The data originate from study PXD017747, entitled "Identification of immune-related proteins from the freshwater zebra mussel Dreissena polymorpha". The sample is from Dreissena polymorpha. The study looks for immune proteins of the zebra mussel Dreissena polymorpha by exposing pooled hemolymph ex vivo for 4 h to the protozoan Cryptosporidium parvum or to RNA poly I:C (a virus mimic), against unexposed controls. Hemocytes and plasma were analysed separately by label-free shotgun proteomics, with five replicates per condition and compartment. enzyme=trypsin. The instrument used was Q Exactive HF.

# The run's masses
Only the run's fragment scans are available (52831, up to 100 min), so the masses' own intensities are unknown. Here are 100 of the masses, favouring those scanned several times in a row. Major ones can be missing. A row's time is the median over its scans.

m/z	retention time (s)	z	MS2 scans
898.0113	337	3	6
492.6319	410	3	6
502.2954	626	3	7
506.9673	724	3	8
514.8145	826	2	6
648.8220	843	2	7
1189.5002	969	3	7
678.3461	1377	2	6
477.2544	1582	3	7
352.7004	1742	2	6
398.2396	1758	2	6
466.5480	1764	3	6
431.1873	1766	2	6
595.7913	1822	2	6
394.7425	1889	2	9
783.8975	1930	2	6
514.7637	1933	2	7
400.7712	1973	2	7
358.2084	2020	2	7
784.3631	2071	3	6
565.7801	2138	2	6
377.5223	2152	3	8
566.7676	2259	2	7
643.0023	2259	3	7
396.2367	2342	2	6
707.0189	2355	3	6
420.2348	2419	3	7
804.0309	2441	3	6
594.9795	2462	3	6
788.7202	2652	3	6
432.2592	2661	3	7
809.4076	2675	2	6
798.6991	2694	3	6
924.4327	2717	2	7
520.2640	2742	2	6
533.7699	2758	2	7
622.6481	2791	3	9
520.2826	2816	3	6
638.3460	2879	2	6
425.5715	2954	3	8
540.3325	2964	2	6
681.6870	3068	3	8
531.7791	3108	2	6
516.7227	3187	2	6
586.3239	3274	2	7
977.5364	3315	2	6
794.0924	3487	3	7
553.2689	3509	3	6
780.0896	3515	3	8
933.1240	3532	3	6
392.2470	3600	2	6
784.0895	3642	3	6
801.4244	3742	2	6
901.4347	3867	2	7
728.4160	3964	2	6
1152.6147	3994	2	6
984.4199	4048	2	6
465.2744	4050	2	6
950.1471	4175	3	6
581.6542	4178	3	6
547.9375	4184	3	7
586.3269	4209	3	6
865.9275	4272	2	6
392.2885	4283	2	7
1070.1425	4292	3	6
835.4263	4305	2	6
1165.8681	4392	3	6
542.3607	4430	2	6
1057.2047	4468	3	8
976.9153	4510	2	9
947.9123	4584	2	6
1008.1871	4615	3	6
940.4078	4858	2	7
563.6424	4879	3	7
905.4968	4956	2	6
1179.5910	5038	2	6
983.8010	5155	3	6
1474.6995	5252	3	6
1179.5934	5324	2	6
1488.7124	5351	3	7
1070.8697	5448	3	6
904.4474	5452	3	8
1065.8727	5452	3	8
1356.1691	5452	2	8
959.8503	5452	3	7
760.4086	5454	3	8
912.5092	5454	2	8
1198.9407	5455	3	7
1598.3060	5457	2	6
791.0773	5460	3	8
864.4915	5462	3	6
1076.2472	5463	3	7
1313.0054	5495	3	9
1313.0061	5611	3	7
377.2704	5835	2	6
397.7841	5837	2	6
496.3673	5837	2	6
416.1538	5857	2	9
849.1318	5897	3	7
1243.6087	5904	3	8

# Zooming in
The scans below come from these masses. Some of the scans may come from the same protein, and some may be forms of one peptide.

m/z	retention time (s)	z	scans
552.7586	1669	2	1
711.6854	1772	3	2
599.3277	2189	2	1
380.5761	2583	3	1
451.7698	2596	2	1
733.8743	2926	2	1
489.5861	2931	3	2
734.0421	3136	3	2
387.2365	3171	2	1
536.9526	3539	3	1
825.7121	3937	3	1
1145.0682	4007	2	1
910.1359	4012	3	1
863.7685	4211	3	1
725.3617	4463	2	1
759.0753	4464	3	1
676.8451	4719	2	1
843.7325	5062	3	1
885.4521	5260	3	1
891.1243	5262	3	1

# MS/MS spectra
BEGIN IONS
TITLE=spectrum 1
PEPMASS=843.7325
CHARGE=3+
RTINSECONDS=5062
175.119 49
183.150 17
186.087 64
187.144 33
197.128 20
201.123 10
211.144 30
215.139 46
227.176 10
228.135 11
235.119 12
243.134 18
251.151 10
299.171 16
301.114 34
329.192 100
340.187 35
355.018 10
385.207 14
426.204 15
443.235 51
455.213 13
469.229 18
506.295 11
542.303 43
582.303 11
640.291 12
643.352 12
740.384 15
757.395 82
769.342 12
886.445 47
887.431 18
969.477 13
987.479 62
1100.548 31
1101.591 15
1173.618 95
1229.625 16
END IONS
Top candidate: ANDPLEEGMETLELTENTVNPGR
How sure: very strong, 99%
From: Ribosomal protein S6 kinase (DPMN_015998, A0A9D4N8U9)
Peak annotations: y3 at 329.192; y7 at 757.395; b2 at 186.087; y9 at 987.479; y4 at 443.235; y1 at 175.119; y8 at 886.445; internal TL at 215.139; y5 at 542.303; internal PLE at 340.187; b3 at 301.114; internal TL-CO at 187.144; internal PL at 211.144; internal TL-H2O at 197.128; internal LE at 243.134; internal PLEE at 469.229; internal PL-CO at 183.150; y11 at 1229.625; y4-NH3 at 426.204; y9-H2O at 969.477; internal DPLE at 455.213; y6 at 643.352; b7 at 769.342; b6 at 640.291; internal TV at 201.123

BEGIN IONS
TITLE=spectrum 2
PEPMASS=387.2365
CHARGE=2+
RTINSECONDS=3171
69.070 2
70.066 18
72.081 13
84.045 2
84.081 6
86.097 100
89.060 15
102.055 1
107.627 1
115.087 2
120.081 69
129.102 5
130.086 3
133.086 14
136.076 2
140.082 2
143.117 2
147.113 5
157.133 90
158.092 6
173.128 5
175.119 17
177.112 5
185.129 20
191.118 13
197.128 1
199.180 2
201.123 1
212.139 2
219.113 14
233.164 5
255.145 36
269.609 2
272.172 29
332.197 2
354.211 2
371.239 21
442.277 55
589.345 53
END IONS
Top candidate: ALFAVPR
How sure: very strong, 98%
From: Cleavage and polyadenylation specificity factor subunit 5 (DPMN_177717, A0A9D4EAQ7)
Peak annotations: imm L/I at 86.097; a2 at 157.133; imm F at 120.081; y4 at 442.277; y5 at 589.345; y2-NH3 at 255.145; y2 at 272.172; y3 at 371.239; b2 at 185.129; imm P at 70.066; y1 at 175.119; internal FA at 219.113; internal FA-CO at 191.118; imm V at 72.081; y1-NH3 at 158.092; y3-NH3 at 354.211; b3 at 332.197; internal VP at 197.128

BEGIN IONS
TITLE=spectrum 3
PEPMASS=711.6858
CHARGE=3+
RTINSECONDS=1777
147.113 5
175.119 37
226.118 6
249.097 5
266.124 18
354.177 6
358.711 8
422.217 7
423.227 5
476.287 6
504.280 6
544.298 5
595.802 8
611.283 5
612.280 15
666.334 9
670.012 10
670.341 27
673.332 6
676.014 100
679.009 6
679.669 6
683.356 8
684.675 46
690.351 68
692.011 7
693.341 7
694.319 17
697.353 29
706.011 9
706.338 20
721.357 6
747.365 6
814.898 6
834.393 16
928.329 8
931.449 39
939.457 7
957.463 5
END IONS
Top candidate: KYLAPQQGGEQPSGADTVER as its M+2 isotope
How sure: strong, 85%
From: General vesicular transport factor p115 (DPMN_035638, A0A9D4M7N3)
Peak annotations: y9 at 931.449; y1 at 175.119; y8 at 834.393; b4 at 476.287; internal PQQ at 354.177; y7 at 747.365; y4 at 504.280; b14++ at 721.357

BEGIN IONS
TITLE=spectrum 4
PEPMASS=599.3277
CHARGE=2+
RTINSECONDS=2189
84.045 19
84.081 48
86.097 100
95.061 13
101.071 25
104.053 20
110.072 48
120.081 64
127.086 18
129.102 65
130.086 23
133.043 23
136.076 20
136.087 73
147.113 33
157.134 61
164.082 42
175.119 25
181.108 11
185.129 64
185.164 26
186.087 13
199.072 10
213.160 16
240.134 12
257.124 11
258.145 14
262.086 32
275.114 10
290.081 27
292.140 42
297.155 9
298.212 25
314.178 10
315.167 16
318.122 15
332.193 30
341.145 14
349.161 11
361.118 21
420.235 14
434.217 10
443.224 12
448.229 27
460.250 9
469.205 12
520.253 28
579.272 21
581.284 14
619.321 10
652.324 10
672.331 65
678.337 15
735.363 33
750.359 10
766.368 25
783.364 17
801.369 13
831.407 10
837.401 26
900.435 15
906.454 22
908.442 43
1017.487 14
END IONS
Top candidate: AIIVEPDQQGK
How sure: very strong, 99%
From: Fructose-1,6-bisphosphatase isozyme 2 (DPMN_109708, A0A9D4QM95)
Peak annotations: imm L/I at 86.097; y1-H2O at 129.102; y6 at 672.331; b2 at 185.129; a2 at 157.134; imm K-NH3 at 84.081; y1 at 147.113; y3 at 332.193; imm Q at 101.071; b3 at 298.212; y1-NH3 at 130.086; imm E-H2O at 84.045; y7-H2O at 783.364; y3-NH3 at 315.167; y8 at 900.435; internal PDQ at 341.145; y7 at 801.369; y4-NH3 at 443.224; internal PDQQ at 469.205; y4 at 460.250
Probably co-isolated: C(cam)EAANAFVC(cam)R (2+, m/z 599.26): y1 at 175.119; b2 at 290.081; b3 at 361.118; y3 at 434.217; y4 at 581.284; y5 at 652.324; y6 at 766.368; y7 at 837.401; y8 at 908.442

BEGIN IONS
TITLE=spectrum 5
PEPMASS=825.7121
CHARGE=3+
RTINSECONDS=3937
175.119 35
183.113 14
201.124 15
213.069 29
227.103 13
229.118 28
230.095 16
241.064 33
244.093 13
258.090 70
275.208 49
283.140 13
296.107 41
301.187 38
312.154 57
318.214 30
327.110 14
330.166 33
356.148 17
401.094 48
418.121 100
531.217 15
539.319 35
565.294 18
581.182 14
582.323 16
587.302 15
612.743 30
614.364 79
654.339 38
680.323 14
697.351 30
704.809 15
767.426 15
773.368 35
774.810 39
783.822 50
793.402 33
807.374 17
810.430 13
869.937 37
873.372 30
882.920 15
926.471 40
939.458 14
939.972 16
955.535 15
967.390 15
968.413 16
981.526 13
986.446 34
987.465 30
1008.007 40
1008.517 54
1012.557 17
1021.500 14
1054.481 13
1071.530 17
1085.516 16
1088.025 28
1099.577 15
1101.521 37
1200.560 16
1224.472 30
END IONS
Top candidate: C(cam)PC(cam)YLGSRDDVQDVIDTYK(carb)K
How sure: very weak, 20%
Other candidates: C(cam)PC(cam)YLGSRDDVQDVIDTYKK(carb) (very weak, 15%)
The peaks do not settle the modification site.
From: Fructose-1,6-bisphosphatase isozyme 2 (DPMN_109708, A0A9D4QM95), if the peptide is right
Peak annotations for the first candidate: b3 at 418.121; b2 at 258.090; internal IDT-H2O at 312.154; b13++ at 783.822; b13-H2O++ at 774.810; y2-NH3 at 301.187; y6-NH3 at 793.402; internal IDT at 330.166; y2 at 318.214; b10++ at 612.743; b10 at 1224.472; y5 at 697.351; y4-NH3 at 565.294; y4 at 582.323; a2 at 230.095; y15-NH3++ at 882.920; b4 at 581.182; y16-NH3++ at 939.458; y5-NH3 at 680.323; y6 at 810.430

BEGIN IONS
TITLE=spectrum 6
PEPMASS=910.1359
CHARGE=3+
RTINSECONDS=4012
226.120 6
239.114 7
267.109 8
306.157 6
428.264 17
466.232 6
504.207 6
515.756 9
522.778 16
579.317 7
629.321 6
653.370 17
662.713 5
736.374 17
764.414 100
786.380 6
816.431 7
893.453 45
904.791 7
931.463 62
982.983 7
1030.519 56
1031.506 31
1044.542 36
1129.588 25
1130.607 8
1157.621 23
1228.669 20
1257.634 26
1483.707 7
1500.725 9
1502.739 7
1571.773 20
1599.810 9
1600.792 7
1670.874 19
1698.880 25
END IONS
Top candidate: RGITPQYDLIANEGAVHEPTFIMR
How sure: very strong, 99%
From: DRBM domain-containing protein (DPMN_064715, A0A9D4CCQ2)
Peak annotations: y6 at 764.414; b8 at 931.463; y8 at 1030.519; y7 at 893.453; b9 at 1044.542; b19++ at 1031.506; y11 at 1257.634; y9 at 1129.588; b16 at 1698.880; b10 at 1157.621; b11 at 1228.669; y14 at 1571.773; a16 at 1670.874; b4 at 428.264; b13++ at 736.374; b6 at 653.370; b9++ at 522.778; y8++ at 515.756; y13 at 1500.725; b15 at 1599.810; internal HE at 267.109; b10++ at 579.317; internal HE-CO at 239.114; b7 at 816.431; b18++ at 982.983; y13-NH3 at 1483.707; y11++ at 629.321; y14++ at 786.380; b8++ at 466.232; internal PQYD at 504.207; y2 at 306.157

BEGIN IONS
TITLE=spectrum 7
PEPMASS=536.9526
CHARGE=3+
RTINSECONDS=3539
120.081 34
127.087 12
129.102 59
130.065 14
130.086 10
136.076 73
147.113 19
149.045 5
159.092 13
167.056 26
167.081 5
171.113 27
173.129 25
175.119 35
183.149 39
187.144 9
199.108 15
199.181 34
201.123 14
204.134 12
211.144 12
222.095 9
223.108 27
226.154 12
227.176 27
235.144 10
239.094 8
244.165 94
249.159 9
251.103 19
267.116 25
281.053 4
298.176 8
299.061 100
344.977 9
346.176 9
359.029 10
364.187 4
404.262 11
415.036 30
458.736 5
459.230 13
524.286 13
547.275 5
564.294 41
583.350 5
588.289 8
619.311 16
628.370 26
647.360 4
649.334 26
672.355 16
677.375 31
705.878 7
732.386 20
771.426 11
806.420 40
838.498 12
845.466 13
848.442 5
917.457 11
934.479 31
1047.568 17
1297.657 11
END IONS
Top candidate: TPISYLQELC(cam)TKR
How sure: very strong, 99%
From: DRBM domain-containing protein (DPMN_064715, A0A9D4CCQ2)
Peak annotations: imm Y at 136.076; y4 at 564.294; y6 at 806.420; y1 at 175.119; y7 at 934.479; y5 at 677.375; a2 at 171.113; y10++ at 649.334; y8 at 1047.568; b2 at 199.108; y8++ at 524.286; y7-NH3++ at 459.230; y10 at 1297.657; y7-NH3 at 917.457; y3 at 404.262; internal ISY-H2O at 346.176; internal PIS at 298.176; y11++ at 705.878; y7-H2O++ at 458.736; internal ISY at 364.187

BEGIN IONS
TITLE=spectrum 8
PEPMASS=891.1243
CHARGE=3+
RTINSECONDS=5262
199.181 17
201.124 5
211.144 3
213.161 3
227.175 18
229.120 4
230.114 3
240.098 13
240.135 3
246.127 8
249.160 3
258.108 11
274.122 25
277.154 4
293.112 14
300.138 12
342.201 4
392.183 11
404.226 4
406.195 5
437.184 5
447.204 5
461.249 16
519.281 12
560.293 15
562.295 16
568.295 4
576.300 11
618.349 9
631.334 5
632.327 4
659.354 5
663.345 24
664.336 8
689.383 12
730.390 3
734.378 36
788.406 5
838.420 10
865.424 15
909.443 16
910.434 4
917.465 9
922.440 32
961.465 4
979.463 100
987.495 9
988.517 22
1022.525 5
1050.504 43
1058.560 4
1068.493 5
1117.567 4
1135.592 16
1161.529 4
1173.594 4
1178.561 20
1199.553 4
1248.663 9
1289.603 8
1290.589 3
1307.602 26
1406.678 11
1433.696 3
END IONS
Top candidate: LLYEVAPM(ox)AFLVEQAGGMATTGTQR as its M+1 isotope
How sure: strong, 90%
From: Fructose-1,6-bisphosphatase isozyme 2 (DPMN_109708, A0A9D4QM95)
Peak annotations: y10 at 979.463; y11 at 1050.504; y7 at 734.378; y9 at 922.440; y13 at 1307.602; y6 at 663.345; y12 at 1178.561; b2 at 227.175; a2 at 199.181; y4 at 461.249; y5 at 562.295; y8 at 865.424; internal YE at 293.112; internal EQ-H2O at 240.098; b6 at 689.383; b4 at 519.281; internal YEV at 392.183; internal EQ at 258.108; y14 at 1406.678; b5 at 618.349; y13-H2O at 1289.603; internal LYE at 406.195; internal EV-CO at 201.124; internal LY at 277.154; internal EV at 229.120; y12-NH3 at 1161.529; y3 at 404.226; y10-H2O at 961.465; internal LVE at 342.201; internal LV at 213.161; y13-NH3 at 1290.589; internal LY-CO at 249.160; internal TQ at 230.114

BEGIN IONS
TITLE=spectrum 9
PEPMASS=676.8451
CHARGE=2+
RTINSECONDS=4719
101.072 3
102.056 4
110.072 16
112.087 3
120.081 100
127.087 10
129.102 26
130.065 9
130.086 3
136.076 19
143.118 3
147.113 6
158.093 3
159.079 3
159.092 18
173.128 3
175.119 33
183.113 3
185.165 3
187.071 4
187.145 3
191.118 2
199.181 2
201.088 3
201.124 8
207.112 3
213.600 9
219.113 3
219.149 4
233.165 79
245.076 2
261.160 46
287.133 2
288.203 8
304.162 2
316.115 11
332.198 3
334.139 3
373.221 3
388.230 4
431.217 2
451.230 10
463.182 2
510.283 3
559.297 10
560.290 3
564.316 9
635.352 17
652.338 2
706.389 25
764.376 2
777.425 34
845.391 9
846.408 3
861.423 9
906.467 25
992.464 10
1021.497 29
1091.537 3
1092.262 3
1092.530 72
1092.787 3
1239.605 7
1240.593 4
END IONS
Top candidate: LFADEAAALFER
How sure: very strong, 99%
From: Cleavage stimulation factor subunit 3 (DPMN_055586, A0A9D4HSQ7)
Peak annotations: imm F at 120.081; a2 at 233.165; y10 at 1092.530; b2 at 261.160; y7 at 777.425; y1 at 175.119; y9 at 1021.497; y8 at 906.467; y6 at 706.389; y5 at 635.352; internal ADE at 316.115; y3 at 451.230; y4 at 564.316; y11 at 1239.605; imm E at 102.056; internal AD at 187.071; internal FAD at 334.139; internal FA at 219.113; imm R-NH3 at 112.087; y1-NH3 at 158.093; internal EA at 201.088; b3 at 332.198; internal FADE at 463.182; internal DE at 245.076; y2 at 304.162; y2-NH3 at 287.133; internal FA-CO at 191.118

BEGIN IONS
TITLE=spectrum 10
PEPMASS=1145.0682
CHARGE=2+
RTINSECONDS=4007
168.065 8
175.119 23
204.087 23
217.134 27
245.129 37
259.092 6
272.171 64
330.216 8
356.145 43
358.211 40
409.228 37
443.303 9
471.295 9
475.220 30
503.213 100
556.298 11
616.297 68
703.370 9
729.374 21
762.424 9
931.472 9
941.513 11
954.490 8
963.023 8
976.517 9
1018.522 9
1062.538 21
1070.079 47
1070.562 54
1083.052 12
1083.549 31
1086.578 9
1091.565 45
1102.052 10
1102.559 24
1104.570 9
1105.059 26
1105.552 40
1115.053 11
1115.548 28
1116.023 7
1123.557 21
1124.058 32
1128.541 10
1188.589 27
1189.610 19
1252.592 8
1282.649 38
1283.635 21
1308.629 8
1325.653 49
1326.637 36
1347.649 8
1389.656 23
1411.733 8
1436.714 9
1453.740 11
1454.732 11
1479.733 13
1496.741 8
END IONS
Top candidate: not identified

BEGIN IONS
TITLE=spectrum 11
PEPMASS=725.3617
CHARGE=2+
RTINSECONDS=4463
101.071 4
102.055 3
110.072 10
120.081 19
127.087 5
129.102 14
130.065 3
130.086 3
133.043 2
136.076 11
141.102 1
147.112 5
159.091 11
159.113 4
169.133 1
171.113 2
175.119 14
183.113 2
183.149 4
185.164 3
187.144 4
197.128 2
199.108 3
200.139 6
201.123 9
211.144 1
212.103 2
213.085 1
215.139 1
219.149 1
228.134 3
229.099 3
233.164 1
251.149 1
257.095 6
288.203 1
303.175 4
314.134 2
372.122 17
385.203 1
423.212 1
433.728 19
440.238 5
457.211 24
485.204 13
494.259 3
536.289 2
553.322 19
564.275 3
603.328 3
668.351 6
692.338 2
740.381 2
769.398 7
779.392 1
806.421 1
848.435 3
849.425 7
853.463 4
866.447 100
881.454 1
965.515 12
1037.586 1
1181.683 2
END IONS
Top candidate: C(pyrocam)LDIVPTDIHQR
How sure: moderate, 75%
From: Fructose-1,6-bisphosphatase isozyme 2 (DPMN_109708, A0A9D4QM95), if the peptide is right
Peak annotations: y7 at 866.447; a4 at 457.211; y4 at 553.322; y7++ at 433.728; b3 at 372.122; y1 at 175.119; b4 at 485.204; y8 at 965.515; imm H at 110.072; y6 at 769.398; y7-NH3 at 849.425; y5 at 668.351; b2 at 257.095; y3 at 440.238; y2 at 303.175; imm Q at 101.071; internal PTDIH at 564.275; a2 at 229.099; y7-H2O at 848.435; internal PT at 199.108; internal PT-CO at 171.113; y4-NH3 at 536.289; internal PTD at 314.134; internal VP at 197.128; internal PTDIHQ at 692.338; internal IH at 251.149; y6++ at 385.203; y3-NH3 at 423.212; internal VP-CO at 169.133

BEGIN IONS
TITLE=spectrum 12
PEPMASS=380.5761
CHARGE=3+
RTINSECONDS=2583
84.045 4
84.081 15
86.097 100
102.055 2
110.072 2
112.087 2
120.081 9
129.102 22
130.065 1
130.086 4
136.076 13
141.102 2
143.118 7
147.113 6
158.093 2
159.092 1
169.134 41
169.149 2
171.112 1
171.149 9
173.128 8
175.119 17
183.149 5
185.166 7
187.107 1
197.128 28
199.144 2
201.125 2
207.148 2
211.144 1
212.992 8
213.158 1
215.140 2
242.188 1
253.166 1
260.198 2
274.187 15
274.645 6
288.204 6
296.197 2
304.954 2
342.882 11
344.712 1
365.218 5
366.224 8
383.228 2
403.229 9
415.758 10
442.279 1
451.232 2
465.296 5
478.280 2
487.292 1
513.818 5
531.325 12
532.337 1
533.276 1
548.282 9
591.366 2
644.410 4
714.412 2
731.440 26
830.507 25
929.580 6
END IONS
Top candidate: IPVVSIKEVR
How sure: very strong, 99%
From: PH domain-containing protein (DPMN_018331, A0A9D4NI70)
Peak annotations: imm L/I at 86.097; internal PV-CO at 169.134; internal PV at 197.128; y6 at 731.440; y7 at 830.507; y1 at 175.119; y2 at 274.187; imm K-NH3 at 84.081; y4 at 531.325; y9+++ at 342.882; y7++ at 415.758; y3 at 403.229; internal VV-CO at 171.149; internal SI-CO at 173.128; y6++ at 366.224; y8 at 929.580; a2 at 183.149; y9++ at 513.818; y8++ at 465.296; imm E-H2O at 84.045; y5 at 644.410; imm E at 102.055; internal PVV at 296.197; internal PVVS at 383.228; imm R-NH3 at 112.087; y1-NH3 at 158.093; internal VV at 199.144; y6-NH3 at 714.412; internal SI at 201.125; internal VS at 187.107; b2 at 211.144; internal IK at 242.188

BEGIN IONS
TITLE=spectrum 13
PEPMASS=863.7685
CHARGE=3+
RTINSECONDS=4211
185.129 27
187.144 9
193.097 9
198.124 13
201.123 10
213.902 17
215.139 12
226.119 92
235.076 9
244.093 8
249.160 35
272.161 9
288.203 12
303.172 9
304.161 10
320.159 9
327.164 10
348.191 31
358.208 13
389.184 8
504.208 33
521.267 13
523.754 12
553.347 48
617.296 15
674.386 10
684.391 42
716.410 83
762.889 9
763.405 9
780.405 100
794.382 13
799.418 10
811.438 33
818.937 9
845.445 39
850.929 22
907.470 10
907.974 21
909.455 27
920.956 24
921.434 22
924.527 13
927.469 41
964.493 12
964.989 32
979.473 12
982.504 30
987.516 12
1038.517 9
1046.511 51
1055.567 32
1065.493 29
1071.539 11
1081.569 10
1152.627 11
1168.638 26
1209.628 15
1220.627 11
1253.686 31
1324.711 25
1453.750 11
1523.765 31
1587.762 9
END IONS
Top candidate: GITPQYDLIANEGAVHEPTFIM(ox)R as its M+1 isotope
How sure: strong, 85%
From: DRBM domain-containing protein (DPMN_064715, A0A9D4CCQ2)
Peak annotations: y6 at 780.405; y6-CH4SO at 716.410; y8 at 1046.511; internal PQYD at 504.208; y17++ at 964.989; y14-CH4SO at 1523.765; y7 at 909.455; y15++ at 850.929; y16++ M+1 at 907.974; internal PQYDL at 617.296; y14++ at 794.382; y8++ at 523.754; y16++ at 907.470; b3 at 272.161; y14 at 1587.762; internal PQY at 389.184

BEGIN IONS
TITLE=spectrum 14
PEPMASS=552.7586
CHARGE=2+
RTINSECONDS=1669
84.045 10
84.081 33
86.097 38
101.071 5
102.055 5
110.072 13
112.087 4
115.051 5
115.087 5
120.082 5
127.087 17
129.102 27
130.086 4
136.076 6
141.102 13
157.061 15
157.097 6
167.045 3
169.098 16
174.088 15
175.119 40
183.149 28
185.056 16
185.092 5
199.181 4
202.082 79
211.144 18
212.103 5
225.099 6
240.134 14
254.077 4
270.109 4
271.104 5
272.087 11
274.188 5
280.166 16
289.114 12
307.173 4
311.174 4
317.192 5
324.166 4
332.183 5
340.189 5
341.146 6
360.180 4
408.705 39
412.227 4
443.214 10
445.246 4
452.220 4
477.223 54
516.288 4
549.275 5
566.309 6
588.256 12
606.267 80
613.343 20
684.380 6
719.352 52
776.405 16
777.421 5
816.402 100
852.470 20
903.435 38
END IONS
Top candidate: SNSPLEC(cam)AAR
How sure: very strong, 98%
From: EGF-like domain-containing protein (DPMN_133412, A0A9D4JAY7)
Peak annotations: y7 at 816.402; y5 at 606.267; b2 at 202.082; y4 at 477.223; y6 at 719.352; y1 at 175.119; y7++ at 408.705; imm L/I at 86.097; y8 at 903.435; internal PL-CO at 183.149; internal PL at 211.144; b2-NH3 at 185.056; a2 at 174.088; y5-H2O at 588.256; b3 at 289.114; b3-NH3 at 272.087; imm E-H2O at 84.045; y8-H2O++ at 443.214; internal SP-CO at 157.097; y3 at 317.192; imm E at 102.055; internal SP at 185.092; internal PLE at 340.189; b3-H2O at 271.104; y6++ at 360.180; y8++ at 452.220; imm R-NH3 at 112.087

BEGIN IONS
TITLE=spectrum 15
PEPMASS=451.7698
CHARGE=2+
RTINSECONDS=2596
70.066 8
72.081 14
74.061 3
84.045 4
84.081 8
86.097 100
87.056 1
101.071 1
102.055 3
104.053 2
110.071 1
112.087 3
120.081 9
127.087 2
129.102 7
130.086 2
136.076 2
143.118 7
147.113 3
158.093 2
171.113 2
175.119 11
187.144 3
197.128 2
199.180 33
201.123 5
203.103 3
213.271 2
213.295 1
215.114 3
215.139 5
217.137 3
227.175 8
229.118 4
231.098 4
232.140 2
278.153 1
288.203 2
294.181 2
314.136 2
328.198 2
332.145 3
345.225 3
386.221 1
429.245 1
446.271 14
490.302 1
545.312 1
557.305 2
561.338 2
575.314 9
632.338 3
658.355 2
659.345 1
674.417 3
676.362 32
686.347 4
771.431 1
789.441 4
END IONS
Top candidate: LLTETLGR
How sure: very strong, 99%
From: Cleavage and polyadenylation specificity factor subunit 5 (DPMN_177717, A0A9D4EAQ7)
Peak annotations: imm L/I at 86.097; a2 at 199.180; y6 at 676.362; y4 at 446.271; y1 at 175.119; y5 at 575.314; b2 at 227.175; internal LG-CO at 143.118; internal LT at 215.139; internal TE at 231.098; y7 at 789.441; imm E-H2O at 84.045; imm E at 102.055; internal TE-CO at 203.103; internal LT-CO at 187.144; imm T at 74.061; internal TET at 332.145; imm R-NH3 at 112.087; y2-NH3 at 215.114; y3 at 345.225; y2 at 232.140; y1-NH3 at 158.093; internal LT-H2O at 197.128; internal LG at 171.113; y6-H2O at 658.355; y3-NH3 at 328.198; y5-H2O at 557.305; internal TET-H2O at 314.136; y7-H2O++ at 386.221; y7-H2O at 771.431; y4-NH3 at 429.245

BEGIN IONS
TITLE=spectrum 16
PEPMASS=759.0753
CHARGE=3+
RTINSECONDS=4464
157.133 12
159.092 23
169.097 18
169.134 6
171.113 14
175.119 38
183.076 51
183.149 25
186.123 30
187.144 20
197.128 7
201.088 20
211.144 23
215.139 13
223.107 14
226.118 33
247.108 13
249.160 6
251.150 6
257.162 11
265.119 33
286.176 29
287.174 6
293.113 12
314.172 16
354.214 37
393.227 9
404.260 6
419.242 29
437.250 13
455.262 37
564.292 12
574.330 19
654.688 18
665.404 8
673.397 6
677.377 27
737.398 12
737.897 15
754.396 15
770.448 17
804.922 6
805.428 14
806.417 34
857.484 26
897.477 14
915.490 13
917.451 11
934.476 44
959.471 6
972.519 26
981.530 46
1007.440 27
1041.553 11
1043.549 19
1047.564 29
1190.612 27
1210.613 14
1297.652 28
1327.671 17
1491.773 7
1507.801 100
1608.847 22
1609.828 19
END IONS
Against scan 7, the neutral mass is about 666.37 Da heavier. The peaks in common include scan 7's y1, y3, y4, y5, y6, y7, y8 and y10.
Top candidate: (ac)-SAIPAGKTPISYLQELC(cam)TKR
How sure: very strong, 99%
From: DRBM domain-containing protein (DPMN_064715, A0A9D4CCQ2)
Peak annotations: y12 at 1507.801; b2-H2O at 183.076; y17++ at 981.530; y7 at 934.476; y1 at 175.119; internal PAGK at 354.214; internal PAGKT at 455.262; y6 at 806.417; internal PAG at 226.118; internal GK at 186.123; a3 at 286.176; y8 at 1047.564; y10 at 1297.652; y5 at 677.377; y17-H2O++ at 972.519; internal IP-CO at 183.149; internal IP at 211.144; y13 at 1608.847; b2 at 201.088; internal PA at 169.097; y17+++ at 654.688; b3 at 314.172; y12++ at 754.396; y9 at 1210.613; y15++ at 897.477; y4 at 564.292; internal AGK at 257.162; y7-NH3 at 917.451; y13++ at 804.922; y3 at 404.260
Probably co-isolated: EYMGGWNLHFADSPVTINAR (3+, m/z 760.03): b2 at 293.113; y5 at 574.330; y6 at 673.397; y7 at 770.448; y8 at 857.484; y10 at 1043.549; y11 at 1190.612; y12 at 1327.671

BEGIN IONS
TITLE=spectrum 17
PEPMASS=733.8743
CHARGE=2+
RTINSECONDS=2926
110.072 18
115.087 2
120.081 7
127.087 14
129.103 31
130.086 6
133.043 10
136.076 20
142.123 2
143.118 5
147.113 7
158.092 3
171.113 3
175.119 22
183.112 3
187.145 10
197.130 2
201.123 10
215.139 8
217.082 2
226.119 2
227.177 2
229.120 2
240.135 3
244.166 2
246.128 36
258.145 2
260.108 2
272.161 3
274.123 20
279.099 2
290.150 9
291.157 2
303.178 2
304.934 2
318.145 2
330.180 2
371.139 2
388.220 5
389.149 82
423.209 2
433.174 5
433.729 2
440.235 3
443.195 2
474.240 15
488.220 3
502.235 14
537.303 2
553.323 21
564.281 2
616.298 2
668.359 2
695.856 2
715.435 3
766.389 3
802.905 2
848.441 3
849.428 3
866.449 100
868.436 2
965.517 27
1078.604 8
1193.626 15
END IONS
Top candidate: C(cam)LDIVPTDIHQR
How sure: very strong, 99%
From: Fructose-1,6-bisphosphatase isozyme 2 (DPMN_109708, A0A9D4QM95)
Peak annotations: y7 at 866.449; b3 at 389.149; a2 at 246.128; y8 at 965.517; y1 at 175.119; y4 at 553.323; b2 at 274.123; imm H at 110.072; a4 at 474.240; y10 at 1193.626; b4 at 502.235; internal LD-CO at 201.123; a1 at 133.043; y9 at 1078.604; y1-NH3 at 158.092; y7-H2O at 848.441; y3 at 440.235; y7-NH3 at 849.428; internal PTDIH at 564.281; internal VP at 197.130; y2 at 303.178; internal TD at 217.082; internal LD at 229.120; y7++ at 433.729; b3-H2O at 371.139; y3-NH3 at 423.209

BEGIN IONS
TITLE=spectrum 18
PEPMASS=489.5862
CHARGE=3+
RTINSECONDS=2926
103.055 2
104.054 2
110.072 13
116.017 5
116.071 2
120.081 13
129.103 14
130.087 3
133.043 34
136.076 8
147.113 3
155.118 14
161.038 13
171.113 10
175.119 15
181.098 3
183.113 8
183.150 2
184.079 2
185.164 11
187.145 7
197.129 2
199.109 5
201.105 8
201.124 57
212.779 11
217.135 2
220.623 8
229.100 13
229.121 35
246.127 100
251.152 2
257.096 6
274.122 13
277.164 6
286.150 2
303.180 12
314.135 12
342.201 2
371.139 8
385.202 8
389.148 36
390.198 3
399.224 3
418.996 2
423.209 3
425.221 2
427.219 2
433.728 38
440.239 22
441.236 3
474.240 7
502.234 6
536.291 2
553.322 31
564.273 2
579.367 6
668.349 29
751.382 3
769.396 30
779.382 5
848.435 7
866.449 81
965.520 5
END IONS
Same neutral mass as scan 17, in a different charge state and at about the same time. Shared peaks include that scan's b4, y1, y2, y3, y4, y7, y7++ and y8.
Top candidate: C(cam)LDIVPTDIHQR
How sure: very strong, 99%
From: Fructose-1,6-bisphosphatase isozyme 2 (DPMN_109708, A0A9D4QM95)
Peak annotations: a2 at 246.127; y7 at 866.449; y7++ at 433.728; b3 at 389.148; a1 at 133.043; y4 at 553.322; y6 at 769.396; y5 at 668.349; y3 at 440.239; y1 at 175.119; b2 at 274.122; imm H at 110.072; y2 at 303.180; internal PTD at 314.135; internal PT-CO at 171.113; y3++ at 220.623; y6++ at 385.202; b3-H2O at 371.139; a4 at 474.240; y7-H2O at 848.435; b4 at 502.234; y4++ at 277.164; y8 at 965.520; internal PT at 199.109; y6-H2O at 751.382; y3-NH3 at 423.209; internal PT-H2O at 181.098; y2-NH3 at 286.150; internal IH at 251.152; internal PTDI at 427.219; internal VP at 197.129; internal LDI at 342.201; y4-NH3 at 536.291

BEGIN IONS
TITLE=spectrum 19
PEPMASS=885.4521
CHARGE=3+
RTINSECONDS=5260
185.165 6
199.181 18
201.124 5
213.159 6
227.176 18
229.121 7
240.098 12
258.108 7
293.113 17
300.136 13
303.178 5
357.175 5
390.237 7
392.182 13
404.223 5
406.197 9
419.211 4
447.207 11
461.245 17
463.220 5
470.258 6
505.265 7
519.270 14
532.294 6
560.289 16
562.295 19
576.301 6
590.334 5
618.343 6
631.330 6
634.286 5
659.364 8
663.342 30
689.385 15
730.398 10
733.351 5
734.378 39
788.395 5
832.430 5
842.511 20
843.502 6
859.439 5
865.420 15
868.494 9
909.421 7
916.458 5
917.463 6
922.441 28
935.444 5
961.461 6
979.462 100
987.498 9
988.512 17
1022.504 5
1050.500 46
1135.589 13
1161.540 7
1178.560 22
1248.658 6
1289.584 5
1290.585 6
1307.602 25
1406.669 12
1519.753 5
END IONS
Top candidate: LLYEVAPMAFLVEQAGGMATTGTQR
How sure: very strong, 99%
From: Fructose-1,6-bisphosphatase isozyme 2 (DPMN_109708, A0A9D4QM95)
Peak annotations: y10 at 979.462; y11 at 1050.500; y7 at 734.378; y6 at 663.342; y9 at 922.441; y13 at 1307.602; y12 at 1178.560; y5 at 562.295; b2 at 227.176; a2 at 199.181; internal YE at 293.113; b9 at 988.512; y4 at 461.245; internal PMAFL at 560.289; y8 at 865.420; b6 at 689.385; internal YEV at 392.182; b10 at 1135.589; internal APM at 300.136; y14 at 1406.669; internal EQ-H2O at 240.098; internal PMAF at 447.207; internal LYE at 406.197; internal LYEV at 505.265; internal EQ at 258.108; y12-NH3 at 1161.540; b3 at 390.237; y10-H2O at 961.461; b5 at 618.343; internal LV-CO at 185.165; y13-NH3 at 1290.585; internal LV at 213.159; b11 at 1248.658; internal LVEQ at 470.258; y15 at 1519.753; y2 at 303.178; y13-H2O at 1289.584; internal YEVA at 463.220; y3 at 404.223; internal VEQ at 357.175

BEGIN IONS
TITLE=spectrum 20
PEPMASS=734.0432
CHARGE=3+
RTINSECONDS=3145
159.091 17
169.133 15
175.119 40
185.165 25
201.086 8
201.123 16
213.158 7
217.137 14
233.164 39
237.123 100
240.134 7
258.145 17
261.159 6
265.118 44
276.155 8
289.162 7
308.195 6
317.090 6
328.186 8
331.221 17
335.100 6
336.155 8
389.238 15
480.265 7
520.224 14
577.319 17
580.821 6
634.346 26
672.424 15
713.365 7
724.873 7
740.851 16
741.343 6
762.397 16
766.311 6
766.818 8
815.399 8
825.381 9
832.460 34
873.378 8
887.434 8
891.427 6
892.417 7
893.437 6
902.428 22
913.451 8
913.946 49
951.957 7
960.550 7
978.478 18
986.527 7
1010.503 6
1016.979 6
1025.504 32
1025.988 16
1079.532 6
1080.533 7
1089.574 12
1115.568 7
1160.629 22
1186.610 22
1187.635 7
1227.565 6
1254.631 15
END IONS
Top candidate: LMKPPLYEFTSEQGPPHAR as its M+2 isotope
How sure: very strong, 99%
From: DRBM domain-containing protein (DPMN_064715, A0A9D4CCQ2)
Peak annotations: y16++ M+1 at 913.946; y1 at 175.119; y6 at 634.346; y9 at 978.478; y5 at 577.319; y7 at 762.397; a2 at 217.137; y16++ at 913.451; y10 M+1 at 1080.533; y4 at 480.265; y5++ at 289.162; y8 at 891.427; y10 at 1079.532

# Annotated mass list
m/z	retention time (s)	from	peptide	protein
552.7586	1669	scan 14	SNSPLEC(cam)AAR	EGF-like domain-containing protein (A0A9D4JAY7)
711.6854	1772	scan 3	KYLAPQQGGEQPSGADTVER as its M+2 isotope	General vesicular transport factor p115 (A0A9D4M7N3)
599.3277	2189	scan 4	AIIVEPDQQGK	Fructose-1,6-bisphosphatase isozyme 2 (A0A9D4QM95)
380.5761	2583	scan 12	IPVVSIKEVR	PH domain-containing protein (A0A9D4NI70)
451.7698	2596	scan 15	LLTETLGR	Cleavage and polyadenylation specificity factor subunit 5 (A0A9D4EAQ7)
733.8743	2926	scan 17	C(cam)LDIVPTDIHQR	Fructose-1,6-bisphosphatase isozyme 2 (A0A9D4QM95)
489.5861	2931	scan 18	C(cam)LDIVPTDIHQR	Fructose-1,6-bisphosphatase isozyme 2 (A0A9D4QM95)
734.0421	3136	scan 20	LMKPPLYEFTSEQGPPHAR as its M+2 isotope	DRBM domain-containing protein (A0A9D4CCQ2)
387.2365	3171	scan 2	ALFAVPR	Cleavage and polyadenylation specificity factor subunit 5 (A0A9D4EAQ7)
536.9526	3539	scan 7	TPISYLQELC(cam)TKR	DRBM domain-containing protein (A0A9D4CCQ2)
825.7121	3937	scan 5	C(cam)PC(cam)YLGSRDDVQDVIDTYK(carb)K (only a guess)	Fructose-1,6-bisphosphatase isozyme 2 (A0A9D4QM95), if the peptide is right
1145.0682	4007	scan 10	unknown	-
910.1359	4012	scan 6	RGITPQYDLIANEGAVHEPTFIMR	DRBM domain-containing protein (A0A9D4CCQ2)
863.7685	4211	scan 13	GITPQYDLIANEGAVHEPTFIM(ox)R as its M+1 isotope	DRBM domain-containing protein (A0A9D4CCQ2)
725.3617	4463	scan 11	C(pyrocam)LDIVPTDIHQR (uncertain)	Fructose-1,6-bisphosphatase isozyme 2 (A0A9D4QM95), if the peptide is right
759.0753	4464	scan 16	(ac)-SAIPAGKTPISYLQELC(cam)TKR	DRBM domain-containing protein (A0A9D4CCQ2)
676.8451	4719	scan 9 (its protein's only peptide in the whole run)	LFADEAAALFER	Cleavage stimulation factor subunit 3 (A0A9D4HSQ7) (rests on one peptide)
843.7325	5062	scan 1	ANDPLEEGMETLELTENTVNPGR	Ribosomal protein S6 kinase (A0A9D4N8U9)
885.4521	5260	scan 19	LLYEVAPMAFLVEQAGGMATTGTQR	Fructose-1,6-bisphosphatase isozyme 2 (A0A9D4QM95)
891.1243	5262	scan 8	LLYEVAPM(ox)AFLVEQAGGMATTGTQR as its M+1 isotope	Fructose-1,6-bisphosphatase isozyme 2 (A0A9D4QM95)

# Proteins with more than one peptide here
- Scans 2 and 15: 2 peptides of Cleavage and polyadenylation specificity factor subunit 5 (DPMN_177717, A0A9D4EAQ7). These scans cover residues 123-130 and 182-188 of its 226 residues.
- Scans 4, 8, 17, 18 and 19: 3 peptides of Fructose-1,6-bisphosphatase isozyme 2 (DPMN_109708, A0A9D4QM95). These scans cover residues 107-117 and 281-317 of its 340 residues. Scans 5 and 11 may belong here too.
- Scans 6, 7, 13, 16 and 20: 5 peptides of DRBM domain-containing protein (DPMN_064715, A0A9D4CCQ2). These scans cover residues 2-44 and 117-135 of its 323 residues.